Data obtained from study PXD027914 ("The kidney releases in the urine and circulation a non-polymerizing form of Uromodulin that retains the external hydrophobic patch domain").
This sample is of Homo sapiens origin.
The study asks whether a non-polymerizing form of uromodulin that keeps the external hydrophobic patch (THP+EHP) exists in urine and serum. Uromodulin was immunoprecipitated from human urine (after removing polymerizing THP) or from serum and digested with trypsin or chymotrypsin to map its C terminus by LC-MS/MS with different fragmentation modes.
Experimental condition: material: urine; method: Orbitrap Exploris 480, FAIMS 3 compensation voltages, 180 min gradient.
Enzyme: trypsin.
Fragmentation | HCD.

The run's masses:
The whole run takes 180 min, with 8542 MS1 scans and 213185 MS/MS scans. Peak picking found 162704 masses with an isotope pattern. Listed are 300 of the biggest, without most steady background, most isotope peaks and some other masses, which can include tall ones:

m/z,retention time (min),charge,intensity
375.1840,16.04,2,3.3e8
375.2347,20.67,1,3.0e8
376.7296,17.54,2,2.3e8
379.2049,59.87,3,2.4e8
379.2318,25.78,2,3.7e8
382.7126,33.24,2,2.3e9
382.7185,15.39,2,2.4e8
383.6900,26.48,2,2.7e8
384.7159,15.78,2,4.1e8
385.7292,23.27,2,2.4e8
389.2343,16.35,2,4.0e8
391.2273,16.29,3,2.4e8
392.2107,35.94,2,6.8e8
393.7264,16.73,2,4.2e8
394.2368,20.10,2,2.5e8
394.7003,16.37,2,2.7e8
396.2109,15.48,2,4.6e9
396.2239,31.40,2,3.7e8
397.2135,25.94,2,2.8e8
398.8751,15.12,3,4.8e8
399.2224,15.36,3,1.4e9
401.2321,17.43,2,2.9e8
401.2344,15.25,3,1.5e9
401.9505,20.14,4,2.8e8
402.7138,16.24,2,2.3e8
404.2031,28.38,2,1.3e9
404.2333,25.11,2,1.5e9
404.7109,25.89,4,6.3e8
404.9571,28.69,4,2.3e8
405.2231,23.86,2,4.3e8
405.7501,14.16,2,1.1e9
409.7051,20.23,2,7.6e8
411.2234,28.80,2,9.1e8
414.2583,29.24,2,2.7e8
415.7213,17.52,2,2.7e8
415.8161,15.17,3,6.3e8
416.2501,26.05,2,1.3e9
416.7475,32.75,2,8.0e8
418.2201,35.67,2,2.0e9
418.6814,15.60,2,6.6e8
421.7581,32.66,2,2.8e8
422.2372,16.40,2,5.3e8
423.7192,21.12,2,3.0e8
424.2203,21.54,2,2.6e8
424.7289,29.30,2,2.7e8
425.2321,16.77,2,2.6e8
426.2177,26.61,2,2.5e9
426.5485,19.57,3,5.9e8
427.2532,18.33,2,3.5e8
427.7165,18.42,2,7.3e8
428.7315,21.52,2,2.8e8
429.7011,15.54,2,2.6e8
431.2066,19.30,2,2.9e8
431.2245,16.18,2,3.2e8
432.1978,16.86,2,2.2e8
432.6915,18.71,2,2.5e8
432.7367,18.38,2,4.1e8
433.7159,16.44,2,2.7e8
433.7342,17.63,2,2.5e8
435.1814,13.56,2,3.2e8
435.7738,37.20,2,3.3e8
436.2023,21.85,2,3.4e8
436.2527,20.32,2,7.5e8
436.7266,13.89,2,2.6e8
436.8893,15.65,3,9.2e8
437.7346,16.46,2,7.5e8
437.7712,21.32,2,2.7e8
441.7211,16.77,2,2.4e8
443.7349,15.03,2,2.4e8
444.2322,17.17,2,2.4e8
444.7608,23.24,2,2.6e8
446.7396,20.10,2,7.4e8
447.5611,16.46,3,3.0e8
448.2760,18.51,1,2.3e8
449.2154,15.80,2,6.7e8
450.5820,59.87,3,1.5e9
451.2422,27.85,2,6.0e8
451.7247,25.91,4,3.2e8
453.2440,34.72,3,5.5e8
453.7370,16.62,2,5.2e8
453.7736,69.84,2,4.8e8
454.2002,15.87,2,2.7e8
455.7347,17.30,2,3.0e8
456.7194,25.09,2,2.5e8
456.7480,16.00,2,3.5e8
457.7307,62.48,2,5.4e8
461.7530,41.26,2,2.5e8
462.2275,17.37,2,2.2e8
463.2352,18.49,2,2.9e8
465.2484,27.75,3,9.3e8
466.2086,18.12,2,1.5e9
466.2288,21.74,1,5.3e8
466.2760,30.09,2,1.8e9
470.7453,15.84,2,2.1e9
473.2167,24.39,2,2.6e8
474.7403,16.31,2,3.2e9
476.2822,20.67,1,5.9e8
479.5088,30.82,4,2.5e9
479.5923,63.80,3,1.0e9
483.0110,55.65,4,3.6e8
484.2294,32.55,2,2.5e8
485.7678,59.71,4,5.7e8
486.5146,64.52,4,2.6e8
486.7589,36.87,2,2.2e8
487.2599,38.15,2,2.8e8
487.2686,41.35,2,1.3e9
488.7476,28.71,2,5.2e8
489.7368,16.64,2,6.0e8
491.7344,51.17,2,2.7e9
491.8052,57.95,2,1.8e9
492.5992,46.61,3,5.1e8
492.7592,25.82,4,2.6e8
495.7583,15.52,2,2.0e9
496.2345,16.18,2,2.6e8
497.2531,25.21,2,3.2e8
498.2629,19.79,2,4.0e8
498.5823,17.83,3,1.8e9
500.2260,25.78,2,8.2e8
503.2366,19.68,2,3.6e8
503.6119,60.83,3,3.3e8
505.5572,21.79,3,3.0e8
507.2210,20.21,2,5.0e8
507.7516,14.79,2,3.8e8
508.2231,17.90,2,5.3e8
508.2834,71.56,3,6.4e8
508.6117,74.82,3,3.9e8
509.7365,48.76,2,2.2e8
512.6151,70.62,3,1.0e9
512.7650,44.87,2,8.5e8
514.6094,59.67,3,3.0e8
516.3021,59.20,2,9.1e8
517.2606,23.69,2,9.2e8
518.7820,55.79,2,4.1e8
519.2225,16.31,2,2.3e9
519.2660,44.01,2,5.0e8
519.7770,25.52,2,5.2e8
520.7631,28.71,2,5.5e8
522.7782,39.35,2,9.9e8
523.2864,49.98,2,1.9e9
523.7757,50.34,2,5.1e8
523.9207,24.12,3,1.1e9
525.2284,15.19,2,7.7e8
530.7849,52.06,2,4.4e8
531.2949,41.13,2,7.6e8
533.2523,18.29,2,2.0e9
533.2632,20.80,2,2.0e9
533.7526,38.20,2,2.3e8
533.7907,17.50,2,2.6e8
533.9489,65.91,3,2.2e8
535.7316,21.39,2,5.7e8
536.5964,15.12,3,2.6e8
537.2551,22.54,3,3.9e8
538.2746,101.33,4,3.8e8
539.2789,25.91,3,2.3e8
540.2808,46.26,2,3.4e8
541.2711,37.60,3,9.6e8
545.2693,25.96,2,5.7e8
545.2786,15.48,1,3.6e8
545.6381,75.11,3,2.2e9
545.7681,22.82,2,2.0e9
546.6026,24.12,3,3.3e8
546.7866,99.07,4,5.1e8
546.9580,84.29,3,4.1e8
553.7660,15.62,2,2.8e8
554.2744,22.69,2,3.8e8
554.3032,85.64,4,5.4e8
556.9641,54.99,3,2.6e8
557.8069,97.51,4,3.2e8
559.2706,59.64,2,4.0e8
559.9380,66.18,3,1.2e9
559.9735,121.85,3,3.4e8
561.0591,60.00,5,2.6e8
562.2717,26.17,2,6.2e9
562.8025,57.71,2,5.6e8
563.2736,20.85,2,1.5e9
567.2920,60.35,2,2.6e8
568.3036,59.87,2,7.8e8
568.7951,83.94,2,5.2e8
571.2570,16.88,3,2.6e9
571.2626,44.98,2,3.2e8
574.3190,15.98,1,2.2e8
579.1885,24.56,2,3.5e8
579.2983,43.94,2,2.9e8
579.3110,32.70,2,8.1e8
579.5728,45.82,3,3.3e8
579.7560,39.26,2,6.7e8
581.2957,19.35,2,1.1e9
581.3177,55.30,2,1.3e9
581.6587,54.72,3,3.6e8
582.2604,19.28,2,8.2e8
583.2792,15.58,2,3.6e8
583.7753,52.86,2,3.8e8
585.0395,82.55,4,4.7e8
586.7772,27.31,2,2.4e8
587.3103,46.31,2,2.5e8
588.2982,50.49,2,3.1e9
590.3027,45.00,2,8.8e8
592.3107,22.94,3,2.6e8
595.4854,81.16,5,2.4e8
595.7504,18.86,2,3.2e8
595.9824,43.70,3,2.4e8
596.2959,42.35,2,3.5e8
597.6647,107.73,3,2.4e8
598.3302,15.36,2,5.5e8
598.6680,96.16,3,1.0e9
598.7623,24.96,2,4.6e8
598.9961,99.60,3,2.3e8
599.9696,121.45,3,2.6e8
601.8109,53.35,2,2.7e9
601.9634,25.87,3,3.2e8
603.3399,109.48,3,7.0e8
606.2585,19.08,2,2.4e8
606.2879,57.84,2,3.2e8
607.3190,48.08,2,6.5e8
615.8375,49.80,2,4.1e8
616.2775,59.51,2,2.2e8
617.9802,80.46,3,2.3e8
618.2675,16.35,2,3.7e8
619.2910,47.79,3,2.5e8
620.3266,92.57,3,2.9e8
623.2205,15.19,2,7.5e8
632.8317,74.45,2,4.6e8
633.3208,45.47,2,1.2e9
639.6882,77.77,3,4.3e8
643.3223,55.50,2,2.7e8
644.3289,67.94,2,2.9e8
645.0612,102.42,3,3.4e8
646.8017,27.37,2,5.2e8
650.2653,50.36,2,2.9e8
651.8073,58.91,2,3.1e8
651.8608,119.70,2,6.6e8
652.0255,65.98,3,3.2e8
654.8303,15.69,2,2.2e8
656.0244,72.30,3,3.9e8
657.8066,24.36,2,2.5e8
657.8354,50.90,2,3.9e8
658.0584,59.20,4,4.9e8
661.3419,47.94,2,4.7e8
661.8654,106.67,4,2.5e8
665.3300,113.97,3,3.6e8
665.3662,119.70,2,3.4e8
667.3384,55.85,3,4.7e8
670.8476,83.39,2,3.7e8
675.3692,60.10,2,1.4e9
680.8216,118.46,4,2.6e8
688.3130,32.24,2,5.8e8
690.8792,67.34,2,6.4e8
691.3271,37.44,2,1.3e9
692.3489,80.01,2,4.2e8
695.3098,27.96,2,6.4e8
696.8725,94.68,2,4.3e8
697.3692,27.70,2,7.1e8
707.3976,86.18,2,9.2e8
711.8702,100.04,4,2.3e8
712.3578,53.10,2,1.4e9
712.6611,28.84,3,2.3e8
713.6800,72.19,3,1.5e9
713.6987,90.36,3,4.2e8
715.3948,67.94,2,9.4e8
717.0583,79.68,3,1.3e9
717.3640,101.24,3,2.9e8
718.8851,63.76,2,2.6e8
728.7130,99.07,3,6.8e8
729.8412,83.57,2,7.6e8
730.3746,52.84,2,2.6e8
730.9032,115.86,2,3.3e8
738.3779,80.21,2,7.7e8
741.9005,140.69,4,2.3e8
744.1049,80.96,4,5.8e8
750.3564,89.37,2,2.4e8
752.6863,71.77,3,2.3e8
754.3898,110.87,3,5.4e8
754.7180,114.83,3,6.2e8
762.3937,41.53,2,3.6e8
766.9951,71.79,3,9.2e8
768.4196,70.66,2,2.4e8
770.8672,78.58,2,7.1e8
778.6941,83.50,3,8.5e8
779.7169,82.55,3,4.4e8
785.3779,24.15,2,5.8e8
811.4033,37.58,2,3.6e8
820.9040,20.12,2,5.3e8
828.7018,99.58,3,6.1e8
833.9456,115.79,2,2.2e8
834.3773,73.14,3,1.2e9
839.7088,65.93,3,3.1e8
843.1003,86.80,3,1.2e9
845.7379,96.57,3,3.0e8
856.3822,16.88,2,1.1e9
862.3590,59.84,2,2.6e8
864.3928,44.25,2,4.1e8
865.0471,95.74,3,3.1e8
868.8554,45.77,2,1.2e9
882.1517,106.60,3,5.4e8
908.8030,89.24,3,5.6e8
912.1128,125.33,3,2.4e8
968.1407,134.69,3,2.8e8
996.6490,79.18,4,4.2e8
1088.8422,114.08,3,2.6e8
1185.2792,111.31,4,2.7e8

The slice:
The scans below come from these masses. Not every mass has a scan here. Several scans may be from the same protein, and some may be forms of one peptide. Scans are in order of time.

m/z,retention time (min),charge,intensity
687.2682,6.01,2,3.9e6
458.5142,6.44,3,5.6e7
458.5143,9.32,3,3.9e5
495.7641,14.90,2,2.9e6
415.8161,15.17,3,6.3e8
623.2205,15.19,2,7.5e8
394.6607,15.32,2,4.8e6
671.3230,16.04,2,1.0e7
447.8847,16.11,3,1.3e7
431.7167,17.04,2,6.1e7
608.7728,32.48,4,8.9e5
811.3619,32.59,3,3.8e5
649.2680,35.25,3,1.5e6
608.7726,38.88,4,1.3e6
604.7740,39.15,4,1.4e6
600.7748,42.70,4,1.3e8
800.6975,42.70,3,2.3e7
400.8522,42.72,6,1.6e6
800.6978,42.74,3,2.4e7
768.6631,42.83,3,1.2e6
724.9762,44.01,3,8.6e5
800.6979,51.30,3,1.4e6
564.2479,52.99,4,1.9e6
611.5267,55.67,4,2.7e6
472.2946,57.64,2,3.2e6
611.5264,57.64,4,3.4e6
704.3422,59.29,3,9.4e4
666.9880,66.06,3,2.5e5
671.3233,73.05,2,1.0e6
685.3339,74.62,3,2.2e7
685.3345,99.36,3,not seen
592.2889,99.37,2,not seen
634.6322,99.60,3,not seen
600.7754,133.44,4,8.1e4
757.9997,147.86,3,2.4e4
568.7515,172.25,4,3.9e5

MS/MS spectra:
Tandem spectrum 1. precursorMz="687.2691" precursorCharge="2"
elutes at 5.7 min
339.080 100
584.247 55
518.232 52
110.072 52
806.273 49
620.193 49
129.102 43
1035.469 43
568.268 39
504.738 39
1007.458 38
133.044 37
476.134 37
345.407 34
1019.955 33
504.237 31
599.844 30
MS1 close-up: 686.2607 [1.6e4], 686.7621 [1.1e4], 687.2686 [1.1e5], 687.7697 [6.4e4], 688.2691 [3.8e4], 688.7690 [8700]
Fragment annotation: imm H at 110.072; imm C(cam) at 133.044; y2+ at 339.080; y3+ at 476.134; b9++ at 518.232; b5+ at 568.268; y5+ at 620.193; y6+ at 806.273; b9+ at 1035.469
Peptide matches:
- KAC(cam)AHWSGHC(cam)C(cam) - 80%
From: Uromodulin (UMOD, P07911), if the peptide is right

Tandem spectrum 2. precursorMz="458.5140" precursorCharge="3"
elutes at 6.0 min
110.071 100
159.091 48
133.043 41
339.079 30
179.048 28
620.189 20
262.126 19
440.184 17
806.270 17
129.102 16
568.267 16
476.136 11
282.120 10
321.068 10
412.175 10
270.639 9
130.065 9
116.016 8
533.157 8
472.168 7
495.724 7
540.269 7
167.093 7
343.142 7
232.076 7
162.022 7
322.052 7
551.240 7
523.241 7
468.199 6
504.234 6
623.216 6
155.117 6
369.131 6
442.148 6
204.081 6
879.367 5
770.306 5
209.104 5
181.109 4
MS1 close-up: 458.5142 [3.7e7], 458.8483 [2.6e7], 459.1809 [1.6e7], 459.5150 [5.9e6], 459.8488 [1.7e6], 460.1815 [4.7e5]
Fragment annotation: imm H at 110.071; imm C(cam) at 133.043; imm W at 159.091; y1+ at 179.048; int. AH-CO at 181.109; int. AC(cam)-CO at 204.081; int. AH at 209.104; int. AC(cam) at 232.076; int. SGH at 282.120; y2-H2O+ at 321.068; y2+ at 339.079; b3-NH3+ at 343.142; int. C(cam)AH at 369.131; int. SGHC(cam) at 442.148; int. HWSG at 468.199; y7++ at 472.168; y3+ at 476.136; y4+ at 533.157; a5+ at 540.269; b5-NH3+ at 551.240; b5+ at 568.267; y5+ at 620.189; y10++ at 623.216; y6+ at 806.270
Peptide matches:
- KAC(cam)AHWSGHC(cam)C(cam) - 99%
From: Uromodulin (UMOD, P07911)

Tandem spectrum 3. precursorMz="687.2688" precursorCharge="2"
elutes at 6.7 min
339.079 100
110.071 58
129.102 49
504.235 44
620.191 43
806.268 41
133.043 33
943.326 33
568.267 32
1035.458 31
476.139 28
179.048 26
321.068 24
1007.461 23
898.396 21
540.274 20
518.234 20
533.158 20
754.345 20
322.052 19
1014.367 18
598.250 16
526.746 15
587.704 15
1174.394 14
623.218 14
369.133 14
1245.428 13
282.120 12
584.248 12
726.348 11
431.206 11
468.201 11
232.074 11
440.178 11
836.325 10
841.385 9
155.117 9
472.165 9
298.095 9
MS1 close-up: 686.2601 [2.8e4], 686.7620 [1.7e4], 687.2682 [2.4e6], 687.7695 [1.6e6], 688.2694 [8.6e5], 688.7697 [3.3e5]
Same neutral mass as scan 2, at another charge. The peaks in common include scan 2's y1+, y2+, y3+, y4+, y5+, y6+, y7++ and y10++.
Fragment annotation: imm H at 110.071; imm C(cam) at 133.043; y1+ at 179.048; int. AC(cam) at 232.074; int. SGH at 282.120; int. HC(cam) at 298.095; y2-H2O+ at 321.068; y2+ at 339.079; int. C(cam)AH at 369.133; b4+ at 431.206; int. HWSG at 468.201; y7++ at 472.165; y3+ at 476.139; b9++ at 518.234; y4+ at 533.158; a5+ at 540.274; b5+ at 568.267; y9++ at 587.704; b10++ at 598.250; y5+ at 620.191; y10++ at 623.218; a6+ at 726.348; b6+ at 754.345; y6+ at 806.268; b7+ at 841.385; b8+ at 898.396; y7+ at 943.326; a9+ at 1007.461; y8+ at 1014.367; b9+ at 1035.458; y9+ at 1174.394; y10+ at 1245.428
Peptide matches:
- KAC(cam)AHWSGHC(cam)C(cam) - 99%
From: Uromodulin (UMOD, P07911)

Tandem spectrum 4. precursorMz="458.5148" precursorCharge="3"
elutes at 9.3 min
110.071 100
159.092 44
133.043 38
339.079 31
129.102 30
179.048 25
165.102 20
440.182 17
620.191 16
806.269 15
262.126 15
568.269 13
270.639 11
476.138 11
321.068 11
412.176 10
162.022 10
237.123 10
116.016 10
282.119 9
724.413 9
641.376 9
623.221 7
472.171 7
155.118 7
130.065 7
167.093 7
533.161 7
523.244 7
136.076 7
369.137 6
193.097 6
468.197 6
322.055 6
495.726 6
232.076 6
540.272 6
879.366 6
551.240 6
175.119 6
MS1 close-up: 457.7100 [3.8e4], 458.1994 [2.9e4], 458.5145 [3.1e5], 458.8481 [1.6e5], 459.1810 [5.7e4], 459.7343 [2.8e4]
Same neutral mass as scan 3, at another charge, but 3 min later. Recurring here: that scan's y1+, y2+, y3+, y4+, y5+, y6+, y7++ and y10++.
Fragment annotation: imm H at 110.071; imm C(cam) at 133.043; imm W at 159.092; y1+ at 179.048; int. AC(cam) at 232.076; int. SGH at 282.119; y2-H2O+ at 321.068; y2+ at 339.079; int. C(cam)AH at 369.137; int. HWSG at 468.197; y7++ at 472.171; y3+ at 476.138; y4+ at 533.161; a5+ at 540.272; b5-NH3+ at 551.240; b5+ at 568.269; y5+ at 620.191; y10++ at 623.221; y6+ at 806.269
Peptide matches:
- KAC(cam)AHWSGHC(cam)C(cam) - 99%
From: Uromodulin (UMOD, P07911)

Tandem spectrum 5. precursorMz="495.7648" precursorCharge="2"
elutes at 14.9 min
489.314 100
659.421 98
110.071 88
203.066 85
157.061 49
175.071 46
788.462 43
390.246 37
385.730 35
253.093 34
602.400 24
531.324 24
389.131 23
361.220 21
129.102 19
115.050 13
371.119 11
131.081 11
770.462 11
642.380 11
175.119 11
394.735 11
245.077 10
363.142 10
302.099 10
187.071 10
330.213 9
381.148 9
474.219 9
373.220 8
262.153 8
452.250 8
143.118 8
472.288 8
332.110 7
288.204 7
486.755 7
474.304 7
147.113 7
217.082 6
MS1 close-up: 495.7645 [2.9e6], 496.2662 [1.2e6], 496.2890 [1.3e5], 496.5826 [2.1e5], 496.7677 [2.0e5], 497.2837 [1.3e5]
Fragment annotation: y1-H2O+ at 129.102; y1+ at 147.113; a2+ at 175.071; int. EG at 187.071; b2+ at 203.066; int. DE-CO at 217.082; int. DE at 245.077; int. DEG at 302.099; y6++ at 330.213; b3+ at 332.110; b4-H2O+ at 371.119; y3-NH3+ at 373.220; y7-H2O++ at 385.730; b4+ at 389.131; y3+ at 390.246; y7++ at 394.735; y8++ at 452.250; y4-NH3+ at 472.288; prec-H2O++ at 486.755; y4+ at 489.314; y5+ at 602.400; y6+ at 659.421; y7+ at 788.462
Peptide matches:
- SDEGIVSRK - 99%
From: Uromodulin (UMOD, P07911)

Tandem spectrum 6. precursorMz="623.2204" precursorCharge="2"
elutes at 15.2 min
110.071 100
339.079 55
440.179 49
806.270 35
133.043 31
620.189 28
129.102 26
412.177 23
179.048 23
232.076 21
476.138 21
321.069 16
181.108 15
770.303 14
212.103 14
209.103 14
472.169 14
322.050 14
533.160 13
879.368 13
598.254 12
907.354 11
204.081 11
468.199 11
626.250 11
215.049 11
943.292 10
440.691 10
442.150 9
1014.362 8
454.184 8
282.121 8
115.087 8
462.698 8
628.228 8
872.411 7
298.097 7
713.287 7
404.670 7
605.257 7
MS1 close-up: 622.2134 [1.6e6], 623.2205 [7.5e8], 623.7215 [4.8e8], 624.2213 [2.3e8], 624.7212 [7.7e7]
Against scan 2, the neutral mass is about 128.09 Da lighter. Shared peaks include scan 2's y1+, y2+, y3+, y4+, y5+, y6+ and y7++.
Fragment annotation: imm H at 110.071; imm C(cam) at 133.043; y1+ at 179.048; int. AH-CO at 181.108; a2+ at 204.081; int. AH at 209.103; b2+ at 232.076; int. SGH at 282.121; int. HC(cam) at 298.097; y2-H2O+ at 321.069; y2+ at 339.079; int. SGHC(cam) at 442.150; b8++ at 454.184; int. HWSG at 468.199; y7++ at 472.169; y3+ at 476.138; y4+ at 533.160; a5+ at 598.254; y5+ at 620.189; b5+ at 626.250; b6+ at 713.287; b7+ at 770.303; y6+ at 806.270; a8+ at 879.368; b8+ at 907.354; y8+ at 1014.362
Peptide matches:
- AC(cam)AHWSGHC(cam)C(cam) - 99%
From: Uromodulin (UMOD, P07911)

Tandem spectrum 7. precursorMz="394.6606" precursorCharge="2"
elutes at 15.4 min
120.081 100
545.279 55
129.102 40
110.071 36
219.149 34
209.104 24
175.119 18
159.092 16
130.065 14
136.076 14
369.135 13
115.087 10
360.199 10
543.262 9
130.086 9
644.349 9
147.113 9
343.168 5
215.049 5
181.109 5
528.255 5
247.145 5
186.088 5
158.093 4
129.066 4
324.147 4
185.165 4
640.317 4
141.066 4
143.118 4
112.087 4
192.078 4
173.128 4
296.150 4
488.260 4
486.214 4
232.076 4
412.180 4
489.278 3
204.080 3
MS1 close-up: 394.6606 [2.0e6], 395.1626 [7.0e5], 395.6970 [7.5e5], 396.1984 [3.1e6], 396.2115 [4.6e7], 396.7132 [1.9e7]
Fragment annotation: imm H at 110.071; imm W at 159.092; a2+ at 204.080; b2+ at 232.076; y4+ at 486.214
Peptide matches:
- AC(cam)AHWSG - 30%
From: Uromodulin (UMOD, P07911) (or a close relative), if the peptide is right

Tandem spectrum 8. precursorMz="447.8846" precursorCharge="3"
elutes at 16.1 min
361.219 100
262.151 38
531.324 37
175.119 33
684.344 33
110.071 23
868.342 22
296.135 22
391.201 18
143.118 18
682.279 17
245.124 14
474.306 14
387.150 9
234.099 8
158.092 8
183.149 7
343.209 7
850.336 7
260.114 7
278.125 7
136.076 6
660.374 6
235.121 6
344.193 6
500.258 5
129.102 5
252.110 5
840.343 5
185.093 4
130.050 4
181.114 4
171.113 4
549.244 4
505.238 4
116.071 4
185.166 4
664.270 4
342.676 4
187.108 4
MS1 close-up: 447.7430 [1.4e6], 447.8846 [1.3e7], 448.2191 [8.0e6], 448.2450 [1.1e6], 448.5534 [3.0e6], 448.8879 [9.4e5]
Fragment annotation: imm H at 110.071; int. GI-CO at 143.118; y1-NH3+ at 158.092; int. GI at 171.113; y1+ at 175.119; y3++ at 181.114; int. PS at 185.093; int. VS at 187.108; int. HP at 235.121; y2-NH3+ at 245.124; y2+ at 262.151; b3-H2O+ at 278.125; b3+ at 296.135; y3-H2O+ at 343.209; y3-NH3+ at 344.193; y3+ at 361.219; int. PSSD at 387.150; y4+ at 474.306; y5+ at 531.324; b6-H2O+ at 549.244; y6+ at 660.374; b7-H2O+ at 664.270; b7+ at 682.279; a9+ at 840.343; b9-H2O+ at 850.336; b9+ at 868.342
Peptide matches:
- GTHPSSDEGIVSR - 99%
From: Uromodulin (UMOD, P07911)

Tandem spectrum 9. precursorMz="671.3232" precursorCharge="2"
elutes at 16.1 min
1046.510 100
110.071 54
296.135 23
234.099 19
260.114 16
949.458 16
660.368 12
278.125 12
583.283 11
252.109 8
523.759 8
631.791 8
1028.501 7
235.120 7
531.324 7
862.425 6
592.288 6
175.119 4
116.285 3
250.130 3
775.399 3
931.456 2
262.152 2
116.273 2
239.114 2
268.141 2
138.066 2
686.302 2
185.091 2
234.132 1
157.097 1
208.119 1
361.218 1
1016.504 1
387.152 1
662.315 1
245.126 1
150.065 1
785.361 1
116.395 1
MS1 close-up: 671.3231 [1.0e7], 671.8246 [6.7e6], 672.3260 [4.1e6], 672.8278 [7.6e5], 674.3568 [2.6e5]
The same neutral mass as scan 8, in a different charge state and at about the same time. The peaks in common include scan 8's b3+, y1+, y2+, y3+, y5+ and y6+.
Fragment annotation: imm H at 110.071; int. PS-CO at 157.097; y1+ at 175.119; int. PS at 185.091; int. HP at 235.120; int. TH at 239.114; y2-NH3+ at 245.126; y2+ at 262.152; a3+ at 268.141; b3-H2O+ at 278.125; b3+ at 296.135; y3+ at 361.218; int. PSSD at 387.152; y10++ at 523.759; y5+ at 531.324; y11-H2O++ at 583.283; y11++ at 592.288; y6+ at 660.368; prec-H2O++ at 662.315; y7+ at 775.399; y8+ at 862.425; y9-H2O+ at 931.456; y9+ at 949.458; y10-H2O+ at 1028.501; y10+ at 1046.510
Peptide matches:
- GTHPSSDEGIVSR - 99%
From: Uromodulin (UMOD, P07911)

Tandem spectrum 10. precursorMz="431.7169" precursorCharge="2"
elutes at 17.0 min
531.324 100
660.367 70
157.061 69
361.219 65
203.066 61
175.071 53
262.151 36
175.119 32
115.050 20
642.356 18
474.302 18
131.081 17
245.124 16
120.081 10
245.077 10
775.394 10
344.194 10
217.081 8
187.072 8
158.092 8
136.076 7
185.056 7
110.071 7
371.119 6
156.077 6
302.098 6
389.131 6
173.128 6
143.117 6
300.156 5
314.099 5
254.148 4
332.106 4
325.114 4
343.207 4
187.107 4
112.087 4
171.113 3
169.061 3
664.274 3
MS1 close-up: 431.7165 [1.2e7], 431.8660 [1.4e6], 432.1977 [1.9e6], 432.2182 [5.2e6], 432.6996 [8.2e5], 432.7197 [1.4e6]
Against scan 5, this peptide measures about 128.10 Da lighter. Recurring here: that scan's b2+, b3+ and b4+. Moved by the same mass: scan 5's y3+ to 262.151 (y2+ here), y4+ to 361.219 (y3+ here), y5+ to 474.302 (y4+ here), y6+ to 531.324 (y5+ here), y7+ to 660.367 (y6+ here).
Fragment annotation: imm R-NH3 at 112.087; int. GI-CO at 143.117; y1-NH3+ at 158.092; int. EG-H2O at 169.061; int. GI at 171.113; a2+ at 175.071; y1+ at 175.119; b2-H2O+ at 185.056; int. EG at 187.072; int. VS at 187.107; b2+ at 203.066; int. DE-CO at 217.081; int. DE at 245.077; y2-NH3+ at 245.124; y2+ at 262.151; int. EGI at 300.156; int. DEG at 302.098; b3-H2O+ at 314.099; b3+ at 332.106; y3-H2O+ at 343.207; y3-NH3+ at 344.194; y3+ at 361.219; b4-H2O+ at 371.119; b4+ at 389.131; y4+ at 474.302; y5+ at 531.324; y6-H2O+ at 642.356; y6+ at 660.367; y7+ at 775.394
Peptide matches:
- SDEGIVSR - 99%
From: Uromodulin (UMOD, P07911)

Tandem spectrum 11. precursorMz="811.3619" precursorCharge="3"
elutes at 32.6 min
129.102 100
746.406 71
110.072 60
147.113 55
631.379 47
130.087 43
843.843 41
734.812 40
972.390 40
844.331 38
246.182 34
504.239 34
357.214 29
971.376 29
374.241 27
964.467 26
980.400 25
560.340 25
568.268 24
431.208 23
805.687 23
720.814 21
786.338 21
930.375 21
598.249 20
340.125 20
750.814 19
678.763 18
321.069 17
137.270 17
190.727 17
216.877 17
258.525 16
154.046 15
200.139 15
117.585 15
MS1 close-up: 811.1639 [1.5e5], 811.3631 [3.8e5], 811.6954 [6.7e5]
Fragment annotation: none made
Peptide matches: unknown

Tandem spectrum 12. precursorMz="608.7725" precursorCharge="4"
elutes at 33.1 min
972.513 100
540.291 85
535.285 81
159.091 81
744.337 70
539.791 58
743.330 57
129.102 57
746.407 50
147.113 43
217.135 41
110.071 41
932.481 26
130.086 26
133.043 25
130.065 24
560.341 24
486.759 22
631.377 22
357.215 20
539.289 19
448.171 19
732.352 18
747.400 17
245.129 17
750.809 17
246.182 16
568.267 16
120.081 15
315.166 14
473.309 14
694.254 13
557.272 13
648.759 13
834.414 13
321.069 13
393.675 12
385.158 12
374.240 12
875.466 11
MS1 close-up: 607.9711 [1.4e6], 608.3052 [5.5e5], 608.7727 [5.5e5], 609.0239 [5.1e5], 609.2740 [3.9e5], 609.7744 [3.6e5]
Fragment annotation: imm H at 110.071; y1-H2O+ at 129.102; y1-NH3+ at 130.086; imm C(cam) at 133.043; y1+ at 147.113; imm W at 159.091; y2+ at 246.182; int. SVQ at 315.166; int. C(cam)C(cam) at 321.069; y3-NH3+ at 357.215; y3+ at 374.240; b6-NH3++ at 385.158; b6++ at 393.675; y4+ at 473.309; y5+ at 560.341; b5+ at 568.267; y6+ at 631.377; b11++ at 694.254; y12-NH3++ at 743.330; y7+ at 746.407; b12++ at 750.809; y8+ at 932.481
Peptide matches:
- KAC(cam)AHW(diox)SGHC(cam)C(cam)LWDASVQVK - 85%
From: Uromodulin (UMOD, P07911)

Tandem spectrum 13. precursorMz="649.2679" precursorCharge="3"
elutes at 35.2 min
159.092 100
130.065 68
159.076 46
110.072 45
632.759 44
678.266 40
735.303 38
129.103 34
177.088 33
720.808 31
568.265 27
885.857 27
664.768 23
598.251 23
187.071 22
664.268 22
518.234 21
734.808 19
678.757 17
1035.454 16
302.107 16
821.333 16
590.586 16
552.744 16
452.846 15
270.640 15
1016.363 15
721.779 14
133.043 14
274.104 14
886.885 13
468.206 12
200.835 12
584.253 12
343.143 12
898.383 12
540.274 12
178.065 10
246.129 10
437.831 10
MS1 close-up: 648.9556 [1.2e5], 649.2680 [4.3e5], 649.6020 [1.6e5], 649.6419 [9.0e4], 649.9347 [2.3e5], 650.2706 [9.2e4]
Relative to scan 3, this peptide measures about 572.26 Da heavier. Recurring here: that scan's b5+, b9+, b9++ and b10++.
Fragment annotation: imm H at 110.072; imm C(cam) at 133.043; y2-H2O+ at 159.076; imm W at 159.092; y2+ at 177.088; int. DA at 187.071; y3-H2O+ at 274.104; b3-NH3+ at 343.143; b9++ at 518.234; a5+ at 540.274; b5+ at 568.265; b10++ at 598.251; b11++ at 678.266; b12++ at 734.808; b9+ at 1035.454
Peptide matches:
- KAC(cam)AHWSGHC(cam)C(cam)LWDAS - 90%
From: Uromodulin (UMOD, P07911)

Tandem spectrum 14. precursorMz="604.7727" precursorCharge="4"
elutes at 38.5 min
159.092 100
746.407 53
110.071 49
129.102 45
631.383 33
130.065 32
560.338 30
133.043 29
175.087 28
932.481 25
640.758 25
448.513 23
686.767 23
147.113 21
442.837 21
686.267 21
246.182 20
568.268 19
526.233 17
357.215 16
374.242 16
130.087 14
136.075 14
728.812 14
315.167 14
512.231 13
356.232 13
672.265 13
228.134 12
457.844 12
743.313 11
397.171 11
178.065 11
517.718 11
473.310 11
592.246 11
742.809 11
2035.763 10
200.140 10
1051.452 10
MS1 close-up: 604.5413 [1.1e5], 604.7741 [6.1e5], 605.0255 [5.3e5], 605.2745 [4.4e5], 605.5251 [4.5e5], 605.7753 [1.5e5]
Against scan 12, the neutral mass is about 16.00 Da lighter. Shared peaks include scan 12's y1+, y2+, y3+, y4+, y5+, y6+, y7+ and y8+. Shifted by that mass, divided by the ion's charge: that scan's b11++ to 686.267, b12++ to 742.809.
Fragment annotation: imm H at 110.071; y1-H2O+ at 129.102; y1-NH3+ at 130.087; imm C(cam) at 133.043; y1+ at 147.113; imm W at 159.092; b2+ at 200.140; int. VQ at 228.134; y2+ at 246.182; int. SVQ at 315.167; y3-H2O+ at 356.232; y3-NH3+ at 357.215; y3+ at 374.242; b11+++ at 457.844; y4+ at 473.310; b9-NH3++ at 517.718; b9++ at 526.233; y5+ at 560.338; b5+ at 568.268; y6+ at 631.383; b11++ at 686.267; b11++ iso1 at 686.767; b12++ at 742.809; b12++ iso1 at 743.313; y7+ at 746.407; y8+ at 932.481; b9+ at 1051.452
Peptide matches:
- KAC(cam)AHW(ox)SGHC(cam)C(cam)LWDASVQVK - 70%
From: Uromodulin (UMOD, P07911), if the peptide is right

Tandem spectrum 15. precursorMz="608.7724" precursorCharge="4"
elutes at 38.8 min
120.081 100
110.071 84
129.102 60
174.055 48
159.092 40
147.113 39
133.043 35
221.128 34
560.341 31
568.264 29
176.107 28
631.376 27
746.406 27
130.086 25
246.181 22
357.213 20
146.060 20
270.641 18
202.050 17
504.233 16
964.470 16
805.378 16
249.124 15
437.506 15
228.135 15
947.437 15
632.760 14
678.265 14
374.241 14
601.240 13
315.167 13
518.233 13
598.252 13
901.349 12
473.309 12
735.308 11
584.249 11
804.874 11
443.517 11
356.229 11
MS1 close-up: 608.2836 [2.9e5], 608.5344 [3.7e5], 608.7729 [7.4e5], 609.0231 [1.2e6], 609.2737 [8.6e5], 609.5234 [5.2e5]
The same precursor as scan 12, but 6 min later. A modification may sit on another residue here, which would move the fragments between the two sites. The peaks in common include scan 12's b5+, y1+, y2+, y3+, y4+, y5+, y6+ and y7+.
Fragment annotation: imm H at 110.071; y1-H2O+ at 129.102; y1-NH3+ at 130.086; imm C(cam) at 133.043; y1+ at 147.113; imm W at 159.092; int. VQ at 228.135; y2+ at 246.181; int. SVQ at 315.167; y3-H2O+ at 356.229; y3-NH3+ at 357.213; y3+ at 374.241; y4+ at 473.309; b9++ at 518.233; y5+ at 560.341; b5+ at 568.264; b10++ at 598.252; b14+++ at 601.240; y6+ at 631.376; b11++ at 678.265; y7+ at 746.406; b14++ at 901.349; y8-NH3+ at 947.437; y8+ at 964.470
Peptide matches:
- KAC(cam)AHWSGHC(cam)C(cam)LW(diox)DASVQVK - 90%
From: Uromodulin (UMOD, P07911)

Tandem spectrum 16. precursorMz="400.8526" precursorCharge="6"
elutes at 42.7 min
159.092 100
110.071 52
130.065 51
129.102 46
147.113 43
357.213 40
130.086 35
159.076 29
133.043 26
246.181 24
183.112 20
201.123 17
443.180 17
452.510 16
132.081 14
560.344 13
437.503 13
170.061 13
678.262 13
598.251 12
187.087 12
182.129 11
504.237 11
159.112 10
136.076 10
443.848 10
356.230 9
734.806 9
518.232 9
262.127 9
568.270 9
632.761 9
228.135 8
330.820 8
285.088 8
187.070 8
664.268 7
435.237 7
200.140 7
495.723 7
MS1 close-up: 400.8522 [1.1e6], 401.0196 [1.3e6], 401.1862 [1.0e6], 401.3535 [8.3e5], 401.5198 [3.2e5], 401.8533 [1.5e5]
Against scan 15, the neutral mass is about 31.99 Da lighter. Shared peaks include that scan's b5+, b9++, b10++, b11++, y1+, y2+ and y5+.
Fragment annotation: imm H at 110.071; y1-H2O+ at 129.102; y1-NH3+ at 130.086; imm C(cam) at 133.043; y1+ at 147.113; int. AS at 159.076; imm W at 159.092; b2-H2O+ at 182.129; b2-NH3+ at 183.112; int. DA at 187.070; b2+ at 200.140; int. VQ at 228.135; y2+ at 246.181; y3-H2O+ at 356.230; y3-NH3+ at 357.213; b11+++ at 452.510; b9++ at 518.232; y5+ at 560.344; b5+ at 568.270; b10++ at 598.251; b11++ at 678.262; b12++ at 734.806
Peptide matches:
- KAC(cam)AHWSGHC(cam)C(cam)LWDASVQVK - 90%
From: Uromodulin (UMOD, P07911)

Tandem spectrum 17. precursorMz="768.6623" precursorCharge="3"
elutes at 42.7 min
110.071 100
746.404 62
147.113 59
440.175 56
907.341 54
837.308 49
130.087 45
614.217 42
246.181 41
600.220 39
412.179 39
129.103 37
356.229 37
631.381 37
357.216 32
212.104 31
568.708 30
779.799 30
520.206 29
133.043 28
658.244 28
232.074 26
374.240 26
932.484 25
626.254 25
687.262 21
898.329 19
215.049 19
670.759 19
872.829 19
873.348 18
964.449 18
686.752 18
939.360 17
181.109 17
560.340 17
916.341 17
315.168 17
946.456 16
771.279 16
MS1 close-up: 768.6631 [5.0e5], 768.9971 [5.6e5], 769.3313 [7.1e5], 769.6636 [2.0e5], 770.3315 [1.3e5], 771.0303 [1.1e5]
Relative to scan 15, this peptide measures about 128.10 Da lighter. Shared peaks include that scan's y1+, y2+, y3+, y5+, y6+ and y7+. Moved by the same mass, divided by the ion's charge: scan 15's b5+ to 440.175 (b4+ here), b14++ to 837.308 (b13++ here).
Fragment annotation: imm H at 110.071; y1-H2O+ at 129.103; y1-NH3+ at 130.087; imm C(cam) at 133.043; y1+ at 147.113; b2+ at 232.074; y2+ at 246.181; int. SVQ at 315.168; y3-H2O+ at 356.229; y3-NH3+ at 357.216; y3+ at 374.240; a4+ at 412.179; b4+ at 440.175; y5+ at 560.340; y6+ at 631.381; b5+ at 658.244; b11++ at 686.752; y7+ at 746.404; b12++ at 779.799; b13++ at 837.308; b14++ at 872.829; b15-H2O++ at 907.341; b15++ at 916.341; y8+ at 932.484; b8+ at 939.360
Peptide matches:
- AC(cam)AHW(diox)SGHC(cam)C(cam)LWDASVQVK - 70%
- AC(cam)AHWSGHC(cam)C(cam)LW(diox)DASVQVK - 10%
Too few site-determining ions to place the modification firmly.
From: Uromodulin (UMOD, P07911), if the peptide is right

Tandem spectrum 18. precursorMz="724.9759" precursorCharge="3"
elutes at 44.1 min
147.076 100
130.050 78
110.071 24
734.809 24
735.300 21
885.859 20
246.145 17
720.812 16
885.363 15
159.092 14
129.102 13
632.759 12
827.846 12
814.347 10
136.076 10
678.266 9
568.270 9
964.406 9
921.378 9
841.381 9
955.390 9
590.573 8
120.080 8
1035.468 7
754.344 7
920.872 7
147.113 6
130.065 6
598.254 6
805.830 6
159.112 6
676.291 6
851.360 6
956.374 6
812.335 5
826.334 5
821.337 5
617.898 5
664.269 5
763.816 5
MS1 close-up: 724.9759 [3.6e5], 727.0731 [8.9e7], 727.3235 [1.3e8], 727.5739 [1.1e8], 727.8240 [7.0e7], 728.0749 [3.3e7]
Compared with scan 13, the neutral mass is about 227.12 Da heavier. The peaks in common include scan 13's b5+, b9+, b10++, b11++ and b12++.
Fragment annotation: imm H at 110.071; y1-NH3+ at 130.050; y1+ at 147.076; imm W at 159.092; y2+ at 246.145; b5+ at 568.270; b10++ at 598.254; b11++ at 678.266; b12++ at 734.809; b6+ at 754.344; b13++ at 827.846; b7+ at 841.381; b14++ at 885.363; b14++ iso1 at 885.859; b15++ at 920.872; b15++ iso1 at 921.378; b16-H2O++ at 955.390; b16++ at 964.406; b9+ at 1035.468
Peptide matches:
- KAC(cam)AHWSGHC(cam)C(cam)LWDASVQ - 99%
From: Uromodulin (UMOD, P07911)

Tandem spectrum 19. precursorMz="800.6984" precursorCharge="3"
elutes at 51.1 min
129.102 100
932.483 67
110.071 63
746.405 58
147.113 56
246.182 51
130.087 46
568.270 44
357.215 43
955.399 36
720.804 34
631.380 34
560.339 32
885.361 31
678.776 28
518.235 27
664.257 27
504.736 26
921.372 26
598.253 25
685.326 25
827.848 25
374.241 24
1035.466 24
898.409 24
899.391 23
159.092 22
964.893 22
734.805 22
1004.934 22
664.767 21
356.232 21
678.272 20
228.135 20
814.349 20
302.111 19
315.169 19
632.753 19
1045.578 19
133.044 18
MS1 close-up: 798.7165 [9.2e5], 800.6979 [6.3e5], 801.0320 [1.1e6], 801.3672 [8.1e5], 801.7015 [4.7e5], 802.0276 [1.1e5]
Same neutral mass as scan 16, at another charge, but 8 min later. Recurring here: that scan's b5+, b9++, b10++, b11++, b12++, y1+, y2+ and y5+.
Fragment annotation: imm H at 110.071; y1-H2O+ at 129.102; y1-NH3+ at 130.087; imm C(cam) at 133.044; y1+ at 147.113; imm W at 159.092; int. VQ at 228.135; y2+ at 246.182; int. SVQ at 315.169; y3-H2O+ at 356.232; y3-NH3+ at 357.215; y3+ at 374.241; b9++ at 518.235; y5+ at 560.339; b5+ at 568.270; b10++ at 598.253; y6+ at 631.380; b11++ at 678.272; b11++ iso1 at 678.776; b12++ at 734.805; y7+ at 746.405; b13++ at 827.848; b14++ at 885.361; b8+ at 898.409; y8+ at 932.483; b16-H2O++ at 955.399; b17-H2O++ at 1004.934; b9+ at 1035.466; y9+ at 1045.578
Peptide matches:
- KAC(cam)AHWSGHC(cam)C(cam)LWDASVQVK - 99%
From: Uromodulin (UMOD, P07911)

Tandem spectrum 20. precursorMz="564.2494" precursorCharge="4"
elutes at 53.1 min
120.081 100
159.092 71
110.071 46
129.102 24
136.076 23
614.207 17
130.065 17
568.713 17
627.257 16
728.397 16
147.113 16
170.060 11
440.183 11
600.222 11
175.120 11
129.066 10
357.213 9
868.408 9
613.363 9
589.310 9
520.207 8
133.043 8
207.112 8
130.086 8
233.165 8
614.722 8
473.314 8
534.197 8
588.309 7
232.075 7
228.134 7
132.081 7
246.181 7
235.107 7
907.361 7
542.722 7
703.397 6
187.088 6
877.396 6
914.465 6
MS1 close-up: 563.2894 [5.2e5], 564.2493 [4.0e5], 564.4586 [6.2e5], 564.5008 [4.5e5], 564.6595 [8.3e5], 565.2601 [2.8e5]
Relative to scan 15, the neutral mass is about 178.09 Da lighter. Recurring here: scan 15's y1+, y2+ and y4+.
Fragment annotation: imm H at 110.071; y1-H2O+ at 129.102; y1-NH3+ at 130.086; imm C(cam) at 133.043; y1+ at 147.113; imm W at 159.092; b2+ at 232.075; y2+ at 246.181; y3-NH3+ at 357.213; y4+ at 473.314; b9++ at 534.197; y6+ at 613.363; b10++ at 614.207; y7+ at 728.397; b8+ at 907.361; y8+ at 914.465
Peptide matches:
- AC(cam)AHWSGHC(cam)C(cam)LWDAS(-h2o)VQVK - 80%
- AC(cam)AHWSGHC(cam)C(cam)LWD(-h2o)ASVQVK - 10%
Too few site-determining ions to place the modification firmly.
From: Uromodulin (UMOD, P07911)

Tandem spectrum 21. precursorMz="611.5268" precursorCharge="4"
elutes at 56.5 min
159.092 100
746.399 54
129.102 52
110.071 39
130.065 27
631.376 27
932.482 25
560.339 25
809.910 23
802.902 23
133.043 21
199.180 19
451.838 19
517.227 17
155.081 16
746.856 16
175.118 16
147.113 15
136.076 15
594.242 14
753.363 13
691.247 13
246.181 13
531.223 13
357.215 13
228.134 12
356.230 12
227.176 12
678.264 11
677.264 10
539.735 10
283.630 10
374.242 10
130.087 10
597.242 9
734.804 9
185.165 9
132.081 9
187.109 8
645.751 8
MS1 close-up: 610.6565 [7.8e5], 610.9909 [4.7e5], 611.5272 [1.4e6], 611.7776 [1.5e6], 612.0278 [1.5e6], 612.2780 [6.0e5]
Fragment annotation: imm H at 110.071; y1-H2O+ at 129.102; y1-NH3+ at 130.087; imm C(cam) at 133.043; y1+ at 147.113; imm W at 159.092; int. SV at 187.109; int. VQ at 228.134; y2+ at 246.181; y3-H2O+ at 356.230; y3-NH3+ at 357.215; y3+ at 374.242; b9-NH3++ at 531.223; b9++ at 539.735; y5+ at 560.339; b5-NH3+ at 594.242; y6+ at 631.376; b11-NH3++ at 691.247; y7+ at 746.399; y8+ at 932.482
Peptide matches:
- (carb)-KAC(cam)AHWSGHC(cam)C(cam)LWDASVQVK - 30%
From: Uromodulin (UMOD, P07911), if the peptide is right

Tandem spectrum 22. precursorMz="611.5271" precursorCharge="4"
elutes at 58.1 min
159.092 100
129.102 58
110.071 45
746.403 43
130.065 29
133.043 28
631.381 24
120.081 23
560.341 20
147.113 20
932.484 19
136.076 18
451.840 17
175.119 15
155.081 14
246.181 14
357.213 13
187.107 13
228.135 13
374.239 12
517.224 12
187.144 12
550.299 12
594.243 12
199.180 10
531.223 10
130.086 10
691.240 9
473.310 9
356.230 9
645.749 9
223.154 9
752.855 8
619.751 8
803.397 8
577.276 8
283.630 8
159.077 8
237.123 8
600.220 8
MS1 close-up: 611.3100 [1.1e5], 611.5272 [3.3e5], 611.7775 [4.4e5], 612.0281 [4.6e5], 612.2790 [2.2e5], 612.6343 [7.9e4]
Fragment annotation: imm H at 110.071; y1-H2O+ at 129.102; y1-NH3+ at 130.086; imm C(cam) at 133.043; y1+ at 147.113; int. AS at 159.077; imm W at 159.092; int. SV at 187.107; int. VQ at 228.135; y2+ at 246.181; y3-H2O+ at 356.230; y3-NH3+ at 357.213; y3+ at 374.239; y4+ at 473.310; b9-NH3++ at 531.223; y5+ at 560.341; b5-NH3+ at 594.243; b10++ at 619.751; y6+ at 631.381; y7+ at 746.403; y8+ at 932.484
Peptide matches:
- (carb)-KAC(cam)AHWSGHC(cam)C(cam)LWDASVQVK - 30%
From: Uromodulin (UMOD, P07911), if the peptide is right

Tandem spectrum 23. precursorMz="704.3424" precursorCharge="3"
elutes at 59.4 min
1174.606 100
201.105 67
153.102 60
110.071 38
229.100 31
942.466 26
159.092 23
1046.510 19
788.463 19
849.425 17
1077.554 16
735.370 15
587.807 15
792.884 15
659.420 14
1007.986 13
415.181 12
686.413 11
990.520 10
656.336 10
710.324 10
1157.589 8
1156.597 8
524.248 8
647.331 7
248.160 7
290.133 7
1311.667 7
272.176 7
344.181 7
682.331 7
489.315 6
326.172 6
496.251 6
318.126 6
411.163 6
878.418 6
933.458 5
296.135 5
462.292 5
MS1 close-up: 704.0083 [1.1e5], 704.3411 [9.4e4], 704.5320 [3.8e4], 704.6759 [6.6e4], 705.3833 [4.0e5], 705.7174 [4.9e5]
Compared with scan 5, the neutral mass is about 1120.49 Da heavier. Recurring here: that scan's y4+, y6+ and y7+.
Fragment annotation: imm H at 110.071; imm W at 159.092; a2+ at 201.105; b2+ at 229.100; int. MW-CO at 290.133; int. GTH at 296.135; int. MW at 318.126; b3+ at 415.181; y4+ at 489.315; y11++ at 587.807; y12-H2O++ at 647.331; y12++ at 656.336; y6+ at 659.420; y14++ at 735.370; y7+ at 788.463; y17-NH3++ at 933.458; y9+ at 990.520; y10+ at 1077.554; y11-H2O+ at 1156.597; y11-NH3+ at 1157.589; y11+ at 1174.606; y12+ at 1311.667
Peptide matches:
- PMWLNGTHPSSDEGIVSRK - 90%
From: Uromodulin (UMOD, P07911)

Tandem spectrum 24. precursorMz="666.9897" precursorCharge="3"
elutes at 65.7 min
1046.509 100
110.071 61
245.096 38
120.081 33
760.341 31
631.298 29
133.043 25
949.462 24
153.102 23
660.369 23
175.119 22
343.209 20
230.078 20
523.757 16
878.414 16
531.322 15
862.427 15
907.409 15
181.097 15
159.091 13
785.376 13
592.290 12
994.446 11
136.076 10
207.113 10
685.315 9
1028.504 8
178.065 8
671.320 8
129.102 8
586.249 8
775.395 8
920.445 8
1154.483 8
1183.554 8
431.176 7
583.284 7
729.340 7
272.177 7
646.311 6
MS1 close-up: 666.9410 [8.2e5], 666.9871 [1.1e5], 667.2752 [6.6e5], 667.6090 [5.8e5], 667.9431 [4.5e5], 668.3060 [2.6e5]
Relative to scan 8, this peptide measures about 657.32 Da heavier. Recurring here: that scan's y1+, y5+ and y6+.
Fragment annotation: imm H at 110.071; imm W at 159.091; y1+ at 175.119; b2-CH4SO+ at 181.097; b2+ at 245.096; y3-H2O+ at 343.209; b3+ at 431.176; y10++ at 523.757; y5+ at 531.322; y11-H2O++ at 583.284; y11++ at 592.290; y6+ at 660.369; y13++ at 671.320; y7+ at 775.395; y8+ at 862.427; y9+ at 949.462; y10-H2O+ at 1028.504; y10+ at 1046.509; y11+ at 1183.554
Peptide matches:
- PM(ox)WLNGTHPSSDEGIVSR - 80%
- P(ox)MWLNGTHPSSDEGIVSR - 10%
Too few site-determining ions to place the modification firmly.
From: Uromodulin (UMOD, P07911)

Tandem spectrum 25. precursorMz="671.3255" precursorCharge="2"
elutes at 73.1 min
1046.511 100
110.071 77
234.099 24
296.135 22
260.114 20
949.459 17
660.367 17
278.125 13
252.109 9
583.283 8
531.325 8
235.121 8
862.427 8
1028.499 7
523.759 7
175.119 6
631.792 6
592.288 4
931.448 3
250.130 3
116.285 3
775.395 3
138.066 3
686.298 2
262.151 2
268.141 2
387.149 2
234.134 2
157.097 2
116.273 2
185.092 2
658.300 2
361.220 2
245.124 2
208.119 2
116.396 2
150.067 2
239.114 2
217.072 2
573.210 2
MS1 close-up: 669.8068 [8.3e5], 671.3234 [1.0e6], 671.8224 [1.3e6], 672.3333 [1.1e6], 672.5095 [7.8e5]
Same neutral mass as scan 8, at another charge, but 57 min later. Shared peaks include that scan's b3+, y1+, y2+, y3+, y5+ and y6+.
Fragment annotation: imm H at 110.071; int. PS-CO at 157.097; y1+ at 175.119; int. PS at 185.092; int. HP at 235.121; int. TH at 239.114; y2-NH3+ at 245.124; y2+ at 262.151; a3+ at 268.141; b3-H2O+ at 278.125; b3+ at 296.135; y3+ at 361.220; int. PSSD at 387.149; y10++ at 523.759; y5+ at 531.325; y11-H2O++ at 583.283; y11++ at 592.288; y6+ at 660.367; y7+ at 775.395; y8+ at 862.427; y9-H2O+ at 931.448; y9+ at 949.459; y10-H2O+ at 1028.499; y10+ at 1046.511
Peptide matches:
- GTHPSSDEGIVSR - 99%
From: Uromodulin (UMOD, P07911)

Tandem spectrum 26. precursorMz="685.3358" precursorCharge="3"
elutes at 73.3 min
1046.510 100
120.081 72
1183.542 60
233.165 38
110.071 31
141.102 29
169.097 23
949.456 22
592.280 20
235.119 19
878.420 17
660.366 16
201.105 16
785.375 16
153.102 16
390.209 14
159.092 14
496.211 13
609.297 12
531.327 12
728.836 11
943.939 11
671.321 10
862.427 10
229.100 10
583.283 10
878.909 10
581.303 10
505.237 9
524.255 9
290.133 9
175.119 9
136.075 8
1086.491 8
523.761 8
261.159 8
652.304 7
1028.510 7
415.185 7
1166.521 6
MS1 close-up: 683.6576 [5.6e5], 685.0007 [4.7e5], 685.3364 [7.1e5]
Relative to scan 25, this peptide measures about 712.35 Da heavier. Recurring here: scan 25's y1+, y5+, y6+, y8+, y9+, y10+ and y10++.
Fragment annotation: imm H at 110.071; a2+ at 141.102; imm W at 159.092; b2+ at 169.097; y1+ at 175.119; int. PM-CO at 201.105; int. PM at 229.100; int. HP at 235.119; int. DEGI at 415.185; y10++ at 523.761; y5+ at 531.327; y11-H2O++ at 583.283; y6+ at 660.366; y13++ at 671.321; y8+ at 862.427; y9+ at 949.456; y10-H2O+ at 1028.510; y10+ at 1046.510
Peptide matches:
- APMWLNGTHPSSDEGIVSR - 90%
From: Uromodulin (UMOD, P07911)

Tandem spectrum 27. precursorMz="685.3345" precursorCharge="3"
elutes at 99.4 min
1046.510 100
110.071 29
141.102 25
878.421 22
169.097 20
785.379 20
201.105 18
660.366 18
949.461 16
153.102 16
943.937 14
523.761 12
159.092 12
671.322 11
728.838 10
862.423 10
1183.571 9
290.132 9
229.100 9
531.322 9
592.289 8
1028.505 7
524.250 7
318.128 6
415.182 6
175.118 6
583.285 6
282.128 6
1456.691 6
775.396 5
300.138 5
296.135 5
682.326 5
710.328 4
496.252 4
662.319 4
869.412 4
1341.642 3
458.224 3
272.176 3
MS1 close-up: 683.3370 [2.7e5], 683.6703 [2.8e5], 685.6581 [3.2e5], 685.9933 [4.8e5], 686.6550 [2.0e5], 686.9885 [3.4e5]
Same precursor as scan 26, but 26 min later. Shared peaks include scan 26's y1+, y5+, y6+, y8+, y9+, y10+, y10++ and y13++.
Fragment annotation: imm H at 110.071; a2+ at 141.102; imm W at 159.092; b2+ at 169.097; y1+ at 175.118; int. PM-CO at 201.105; int. PM at 229.100; b3-H2O+ at 282.128; int. MW-CO at 290.132; int. GTH at 296.135; b3+ at 300.138; int. MW at 318.128; int. PMW at 415.182; y10++ at 523.761; y5+ at 531.322; y11-H2O++ at 583.285; y11++ at 592.289; y6+ at 660.366; y13-H2O++ at 662.319; y13++ at 671.322; y7+ at 775.396; y8+ at 862.423; y16-NH3++ at 869.412; y9+ at 949.461; y10-H2O+ at 1028.505; y10+ at 1046.510; y11+ at 1183.571; y13+ at 1341.642
Peptide matches:
- APMWLNGTHPSSDEGIVSR - 90%
From: Uromodulin (UMOD, P07911)

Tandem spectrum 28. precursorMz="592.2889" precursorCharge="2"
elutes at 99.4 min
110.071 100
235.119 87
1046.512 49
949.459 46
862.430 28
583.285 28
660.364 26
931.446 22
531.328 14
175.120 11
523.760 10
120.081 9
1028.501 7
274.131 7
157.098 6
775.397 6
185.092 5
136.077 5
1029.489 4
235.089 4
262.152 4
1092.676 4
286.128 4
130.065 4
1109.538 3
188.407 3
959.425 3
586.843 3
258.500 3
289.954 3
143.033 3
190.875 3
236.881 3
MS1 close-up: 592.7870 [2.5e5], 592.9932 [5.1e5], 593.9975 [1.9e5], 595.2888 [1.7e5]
Relative to scan 9, the neutral mass is about 158.07 Da lighter. Recurring here: scan 9's y2+, y5+, y6+, y7+, y8+, y9+, y10+ and y10++.
Fragment annotation: imm H at 110.071; int. PS-CO at 157.098; y1+ at 175.120; int. PS at 185.092; b2+ at 235.119; y2+ at 262.152; y10++ at 523.760; y5+ at 531.328; prec-H2O++ at 583.285; y6+ at 660.364; y7+ at 775.397; y8+ at 862.430; y9-H2O+ at 931.446; y9+ at 949.459; y10-H2O+ at 1028.501; y10-NH3+ at 1029.489; y10+ at 1046.512
Peptide matches:
- HPSSDEGIVSR - 99%
From: Uromodulin (UMOD, P07911)

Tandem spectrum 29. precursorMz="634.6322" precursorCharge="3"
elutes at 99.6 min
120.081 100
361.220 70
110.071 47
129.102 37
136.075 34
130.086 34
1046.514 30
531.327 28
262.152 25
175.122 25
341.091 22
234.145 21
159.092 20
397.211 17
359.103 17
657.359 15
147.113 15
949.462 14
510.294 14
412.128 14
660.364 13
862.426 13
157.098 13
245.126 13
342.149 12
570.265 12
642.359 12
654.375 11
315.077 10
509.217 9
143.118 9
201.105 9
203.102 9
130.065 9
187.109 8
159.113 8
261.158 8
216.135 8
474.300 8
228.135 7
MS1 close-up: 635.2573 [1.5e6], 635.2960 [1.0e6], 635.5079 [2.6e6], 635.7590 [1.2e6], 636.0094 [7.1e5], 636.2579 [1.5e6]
Relative to scan 27, this peptide measures about 152.11 Da lighter. Shared peaks include scan 27's y1+, y5+, y6+, y8+, y9+ and y10+.
Fragment annotation: imm H at 110.071; imm W at 159.092; y1+ at 175.122; y2-NH3+ at 245.126; y2+ at 262.152; y3+ at 361.220; y4+ at 474.300; y5+ at 531.327; y6-H2O+ at 642.359; y6+ at 660.364; y8+ at 862.426; y9+ at 949.462; y10+ at 1046.514
Peptide matches:
- M(ox)WLNGTHPSSDEGIVSR - 85%
- MW(ox)LNGTHPSSDEGIVSR - 10%
Too few site-determining ions to place the modification firmly.
From: Uromodulin (UMOD, P07911)

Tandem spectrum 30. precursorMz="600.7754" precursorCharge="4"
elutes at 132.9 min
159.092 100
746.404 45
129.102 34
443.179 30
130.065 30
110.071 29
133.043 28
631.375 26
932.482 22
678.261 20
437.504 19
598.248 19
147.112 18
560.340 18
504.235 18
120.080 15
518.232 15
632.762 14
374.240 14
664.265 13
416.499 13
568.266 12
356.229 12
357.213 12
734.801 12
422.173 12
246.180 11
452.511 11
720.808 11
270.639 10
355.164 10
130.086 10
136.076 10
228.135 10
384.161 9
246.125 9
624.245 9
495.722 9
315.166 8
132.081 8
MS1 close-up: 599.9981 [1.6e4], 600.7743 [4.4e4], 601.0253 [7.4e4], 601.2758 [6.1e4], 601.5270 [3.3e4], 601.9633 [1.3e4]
The same neutral mass as scan 16, at another charge, but 90 min later. The peaks in common include that scan's b9++, b10++, b11++, b11+++, b12++, y1+, y2+ and y5+.
Fragment annotation: imm H at 110.071; y1-H2O+ at 129.102; y1-NH3+ at 130.086; imm C(cam) at 133.043; y1+ at 147.112; imm W at 159.092; int. VQ at 228.135; y2+ at 246.180; int. SVQ at 315.166; y3-H2O+ at 356.229; y3-NH3+ at 357.213; y3+ at 374.240; b11+++ at 452.511; b9++ at 518.232; y5+ at 560.340; b5+ at 568.266; b10++ at 598.248; y6+ at 631.375; b11++ at 678.261; b12++ at 734.801; y7+ at 746.404; y8+ at 932.482
Peptide matches:
- KAC(cam)AHWSGHC(cam)C(cam)LWDASVQVK - 99%
From: Uromodulin (UMOD, P07911)

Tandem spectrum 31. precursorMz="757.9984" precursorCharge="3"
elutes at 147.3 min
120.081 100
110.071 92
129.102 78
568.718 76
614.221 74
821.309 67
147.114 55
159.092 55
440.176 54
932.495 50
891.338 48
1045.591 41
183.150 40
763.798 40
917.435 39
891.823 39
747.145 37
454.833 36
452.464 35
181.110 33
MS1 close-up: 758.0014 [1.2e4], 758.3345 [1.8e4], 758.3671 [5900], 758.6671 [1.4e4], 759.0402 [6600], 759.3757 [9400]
Compared with scan 16, the neutral mass is about 128.10 Da lighter. Recurring here: that scan's y1+. Shifted by that mass, divided by the ion's charge: that scan's b5+ to 440.176 (b4+ here), b11++ to 614.221 (b10++ here).
Fragment annotation: imm H at 110.071; y1-H2O+ at 129.102; y1+ at 147.114; imm W at 159.092; b4+ at 440.176; b10++ at 614.221; b12++ at 763.798; b13++ at 821.309; b15-H2O++ at 891.338; y8+ at 932.495; y9+ at 1045.591
Peptide matches:
- AC(cam)AHWSGHC(cam)C(cam)LWDASVQVK - 90%
From: Uromodulin (UMOD, P07911)

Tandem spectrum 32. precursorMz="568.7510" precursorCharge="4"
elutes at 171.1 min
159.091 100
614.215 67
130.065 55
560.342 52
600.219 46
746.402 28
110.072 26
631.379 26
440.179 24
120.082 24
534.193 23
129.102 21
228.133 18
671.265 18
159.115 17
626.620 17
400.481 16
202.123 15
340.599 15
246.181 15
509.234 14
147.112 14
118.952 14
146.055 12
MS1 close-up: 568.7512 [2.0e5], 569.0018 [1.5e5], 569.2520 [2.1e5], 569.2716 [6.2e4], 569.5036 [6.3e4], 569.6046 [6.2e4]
The same neutral mass as scan 31, at another charge, but 24 min later. The peaks in common include scan 31's b4+, b10++ and y1+.
Fragment annotation: imm H at 110.072; y1-H2O+ at 129.102; y1+ at 147.112; imm W at 159.091; int. VQ at 228.133; y2+ at 246.181; b4+ at 440.179; b9++ at 534.193; y5+ at 560.342; b10++ at 614.215; y6+ at 631.379; y7+ at 746.402
Peptide matches:
- AC(cam)AHWSGHC(cam)C(cam)LWDASVQVK - 90%
From: Uromodulin (UMOD, P07911)

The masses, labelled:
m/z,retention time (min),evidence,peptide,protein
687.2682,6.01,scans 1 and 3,KAC(cam)AHWSGHC(cam)C(cam),UMOD
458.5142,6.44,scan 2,KAC(cam)AHWSGHC(cam)C(cam),UMOD
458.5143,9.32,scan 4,KAC(cam)AHWSGHC(cam)C(cam),UMOD
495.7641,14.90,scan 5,SDEGIVSRK,UMOD
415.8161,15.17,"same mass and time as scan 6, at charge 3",AC(cam)AHWSGHC(cam)C(cam),UMOD
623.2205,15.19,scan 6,AC(cam)AHWSGHC(cam)C(cam),UMOD
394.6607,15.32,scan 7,AC(cam)AHWSG (only a guess),"UMOD (or a close relative), if the peptide is right"
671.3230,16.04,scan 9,GTHPSSDEGIVSR,UMOD
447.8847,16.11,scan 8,GTHPSSDEGIVSR,UMOD
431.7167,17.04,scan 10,SDEGIVSR,UMOD
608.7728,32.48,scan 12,KAC(cam)AHW(diox)SGHC(cam)C(cam)LWDASVQVK,UMOD
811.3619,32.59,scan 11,unlabelled,-
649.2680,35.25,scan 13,KAC(cam)AHWSGHC(cam)C(cam)LWDAS,UMOD
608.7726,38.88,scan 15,KAC(cam)AHWSGHC(cam)C(cam)LW(diox)DASVQVK,UMOD
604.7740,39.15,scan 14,KAC(cam)AHW(ox)SGHC(cam)C(cam)LWDASVQVK (uncertain),"UMOD, if the peptide is right"
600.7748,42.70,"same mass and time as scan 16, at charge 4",KAC(cam)AHWSGHC(cam)C(cam)LWDASVQVK,UMOD
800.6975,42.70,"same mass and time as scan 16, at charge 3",KAC(cam)AHWSGHC(cam)C(cam)LWDASVQVK,UMOD
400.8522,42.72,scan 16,KAC(cam)AHWSGHC(cam)C(cam)LWDASVQVK,UMOD
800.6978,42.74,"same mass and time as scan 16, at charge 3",KAC(cam)AHWSGHC(cam)C(cam)LWDASVQVK,UMOD
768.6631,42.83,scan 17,AC(cam)AHW(diox)SGHC(cam)C(cam)LWDASVQVK (uncertain),"UMOD, if the peptide is right"
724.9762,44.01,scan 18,KAC(cam)AHWSGHC(cam)C(cam)LWDASVQ,UMOD
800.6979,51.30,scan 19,KAC(cam)AHWSGHC(cam)C(cam)LWDASVQVK,UMOD
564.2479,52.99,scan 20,AC(cam)AHWSGHC(cam)C(cam)LWDAS(-h2o)VQVK (site uncertain),UMOD
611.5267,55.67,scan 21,(carb)-KAC(cam)AHWSGHC(cam)C(cam)LWDASVQVK (only a guess),"UMOD, if the peptide is right"
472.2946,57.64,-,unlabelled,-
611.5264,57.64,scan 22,(carb)-KAC(cam)AHWSGHC(cam)C(cam)LWDASVQVK (only a guess),"UMOD, if the peptide is right"
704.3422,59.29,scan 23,PMWLNGTHPSSDEGIVSRK,UMOD
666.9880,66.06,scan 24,PM(ox)WLNGTHPSSDEGIVSR (site uncertain),UMOD
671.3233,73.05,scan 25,GTHPSSDEGIVSR,UMOD
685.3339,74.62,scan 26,APMWLNGTHPSSDEGIVSR,UMOD
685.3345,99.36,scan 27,APMWLNGTHPSSDEGIVSR,UMOD
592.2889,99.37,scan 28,HPSSDEGIVSR,UMOD
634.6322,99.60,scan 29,M(ox)WLNGTHPSSDEGIVSR (site uncertain),UMOD
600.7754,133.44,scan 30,KAC(cam)AHWSGHC(cam)C(cam)LWDASVQVK,UMOD
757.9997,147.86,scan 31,AC(cam)AHWSGHC(cam)C(cam)LWDASVQVK,UMOD
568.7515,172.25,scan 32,AC(cam)AHWSGHC(cam)C(cam)LWDASVQVK,UMOD

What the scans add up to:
- Scans 2, 3, 4, 5, 6, 8, 9, 10, 12, 13, 15, 16, 18, 19, 20, 23, 24, 25, 26, 27, 28, 29, 30, 31 and 32: 14 peptides of Uromodulin (UMOD, P07911). These scans cover residues 227-265 of its 640 residues. Scans 1, 7, 14, 17, 21 and 22 may belong here too.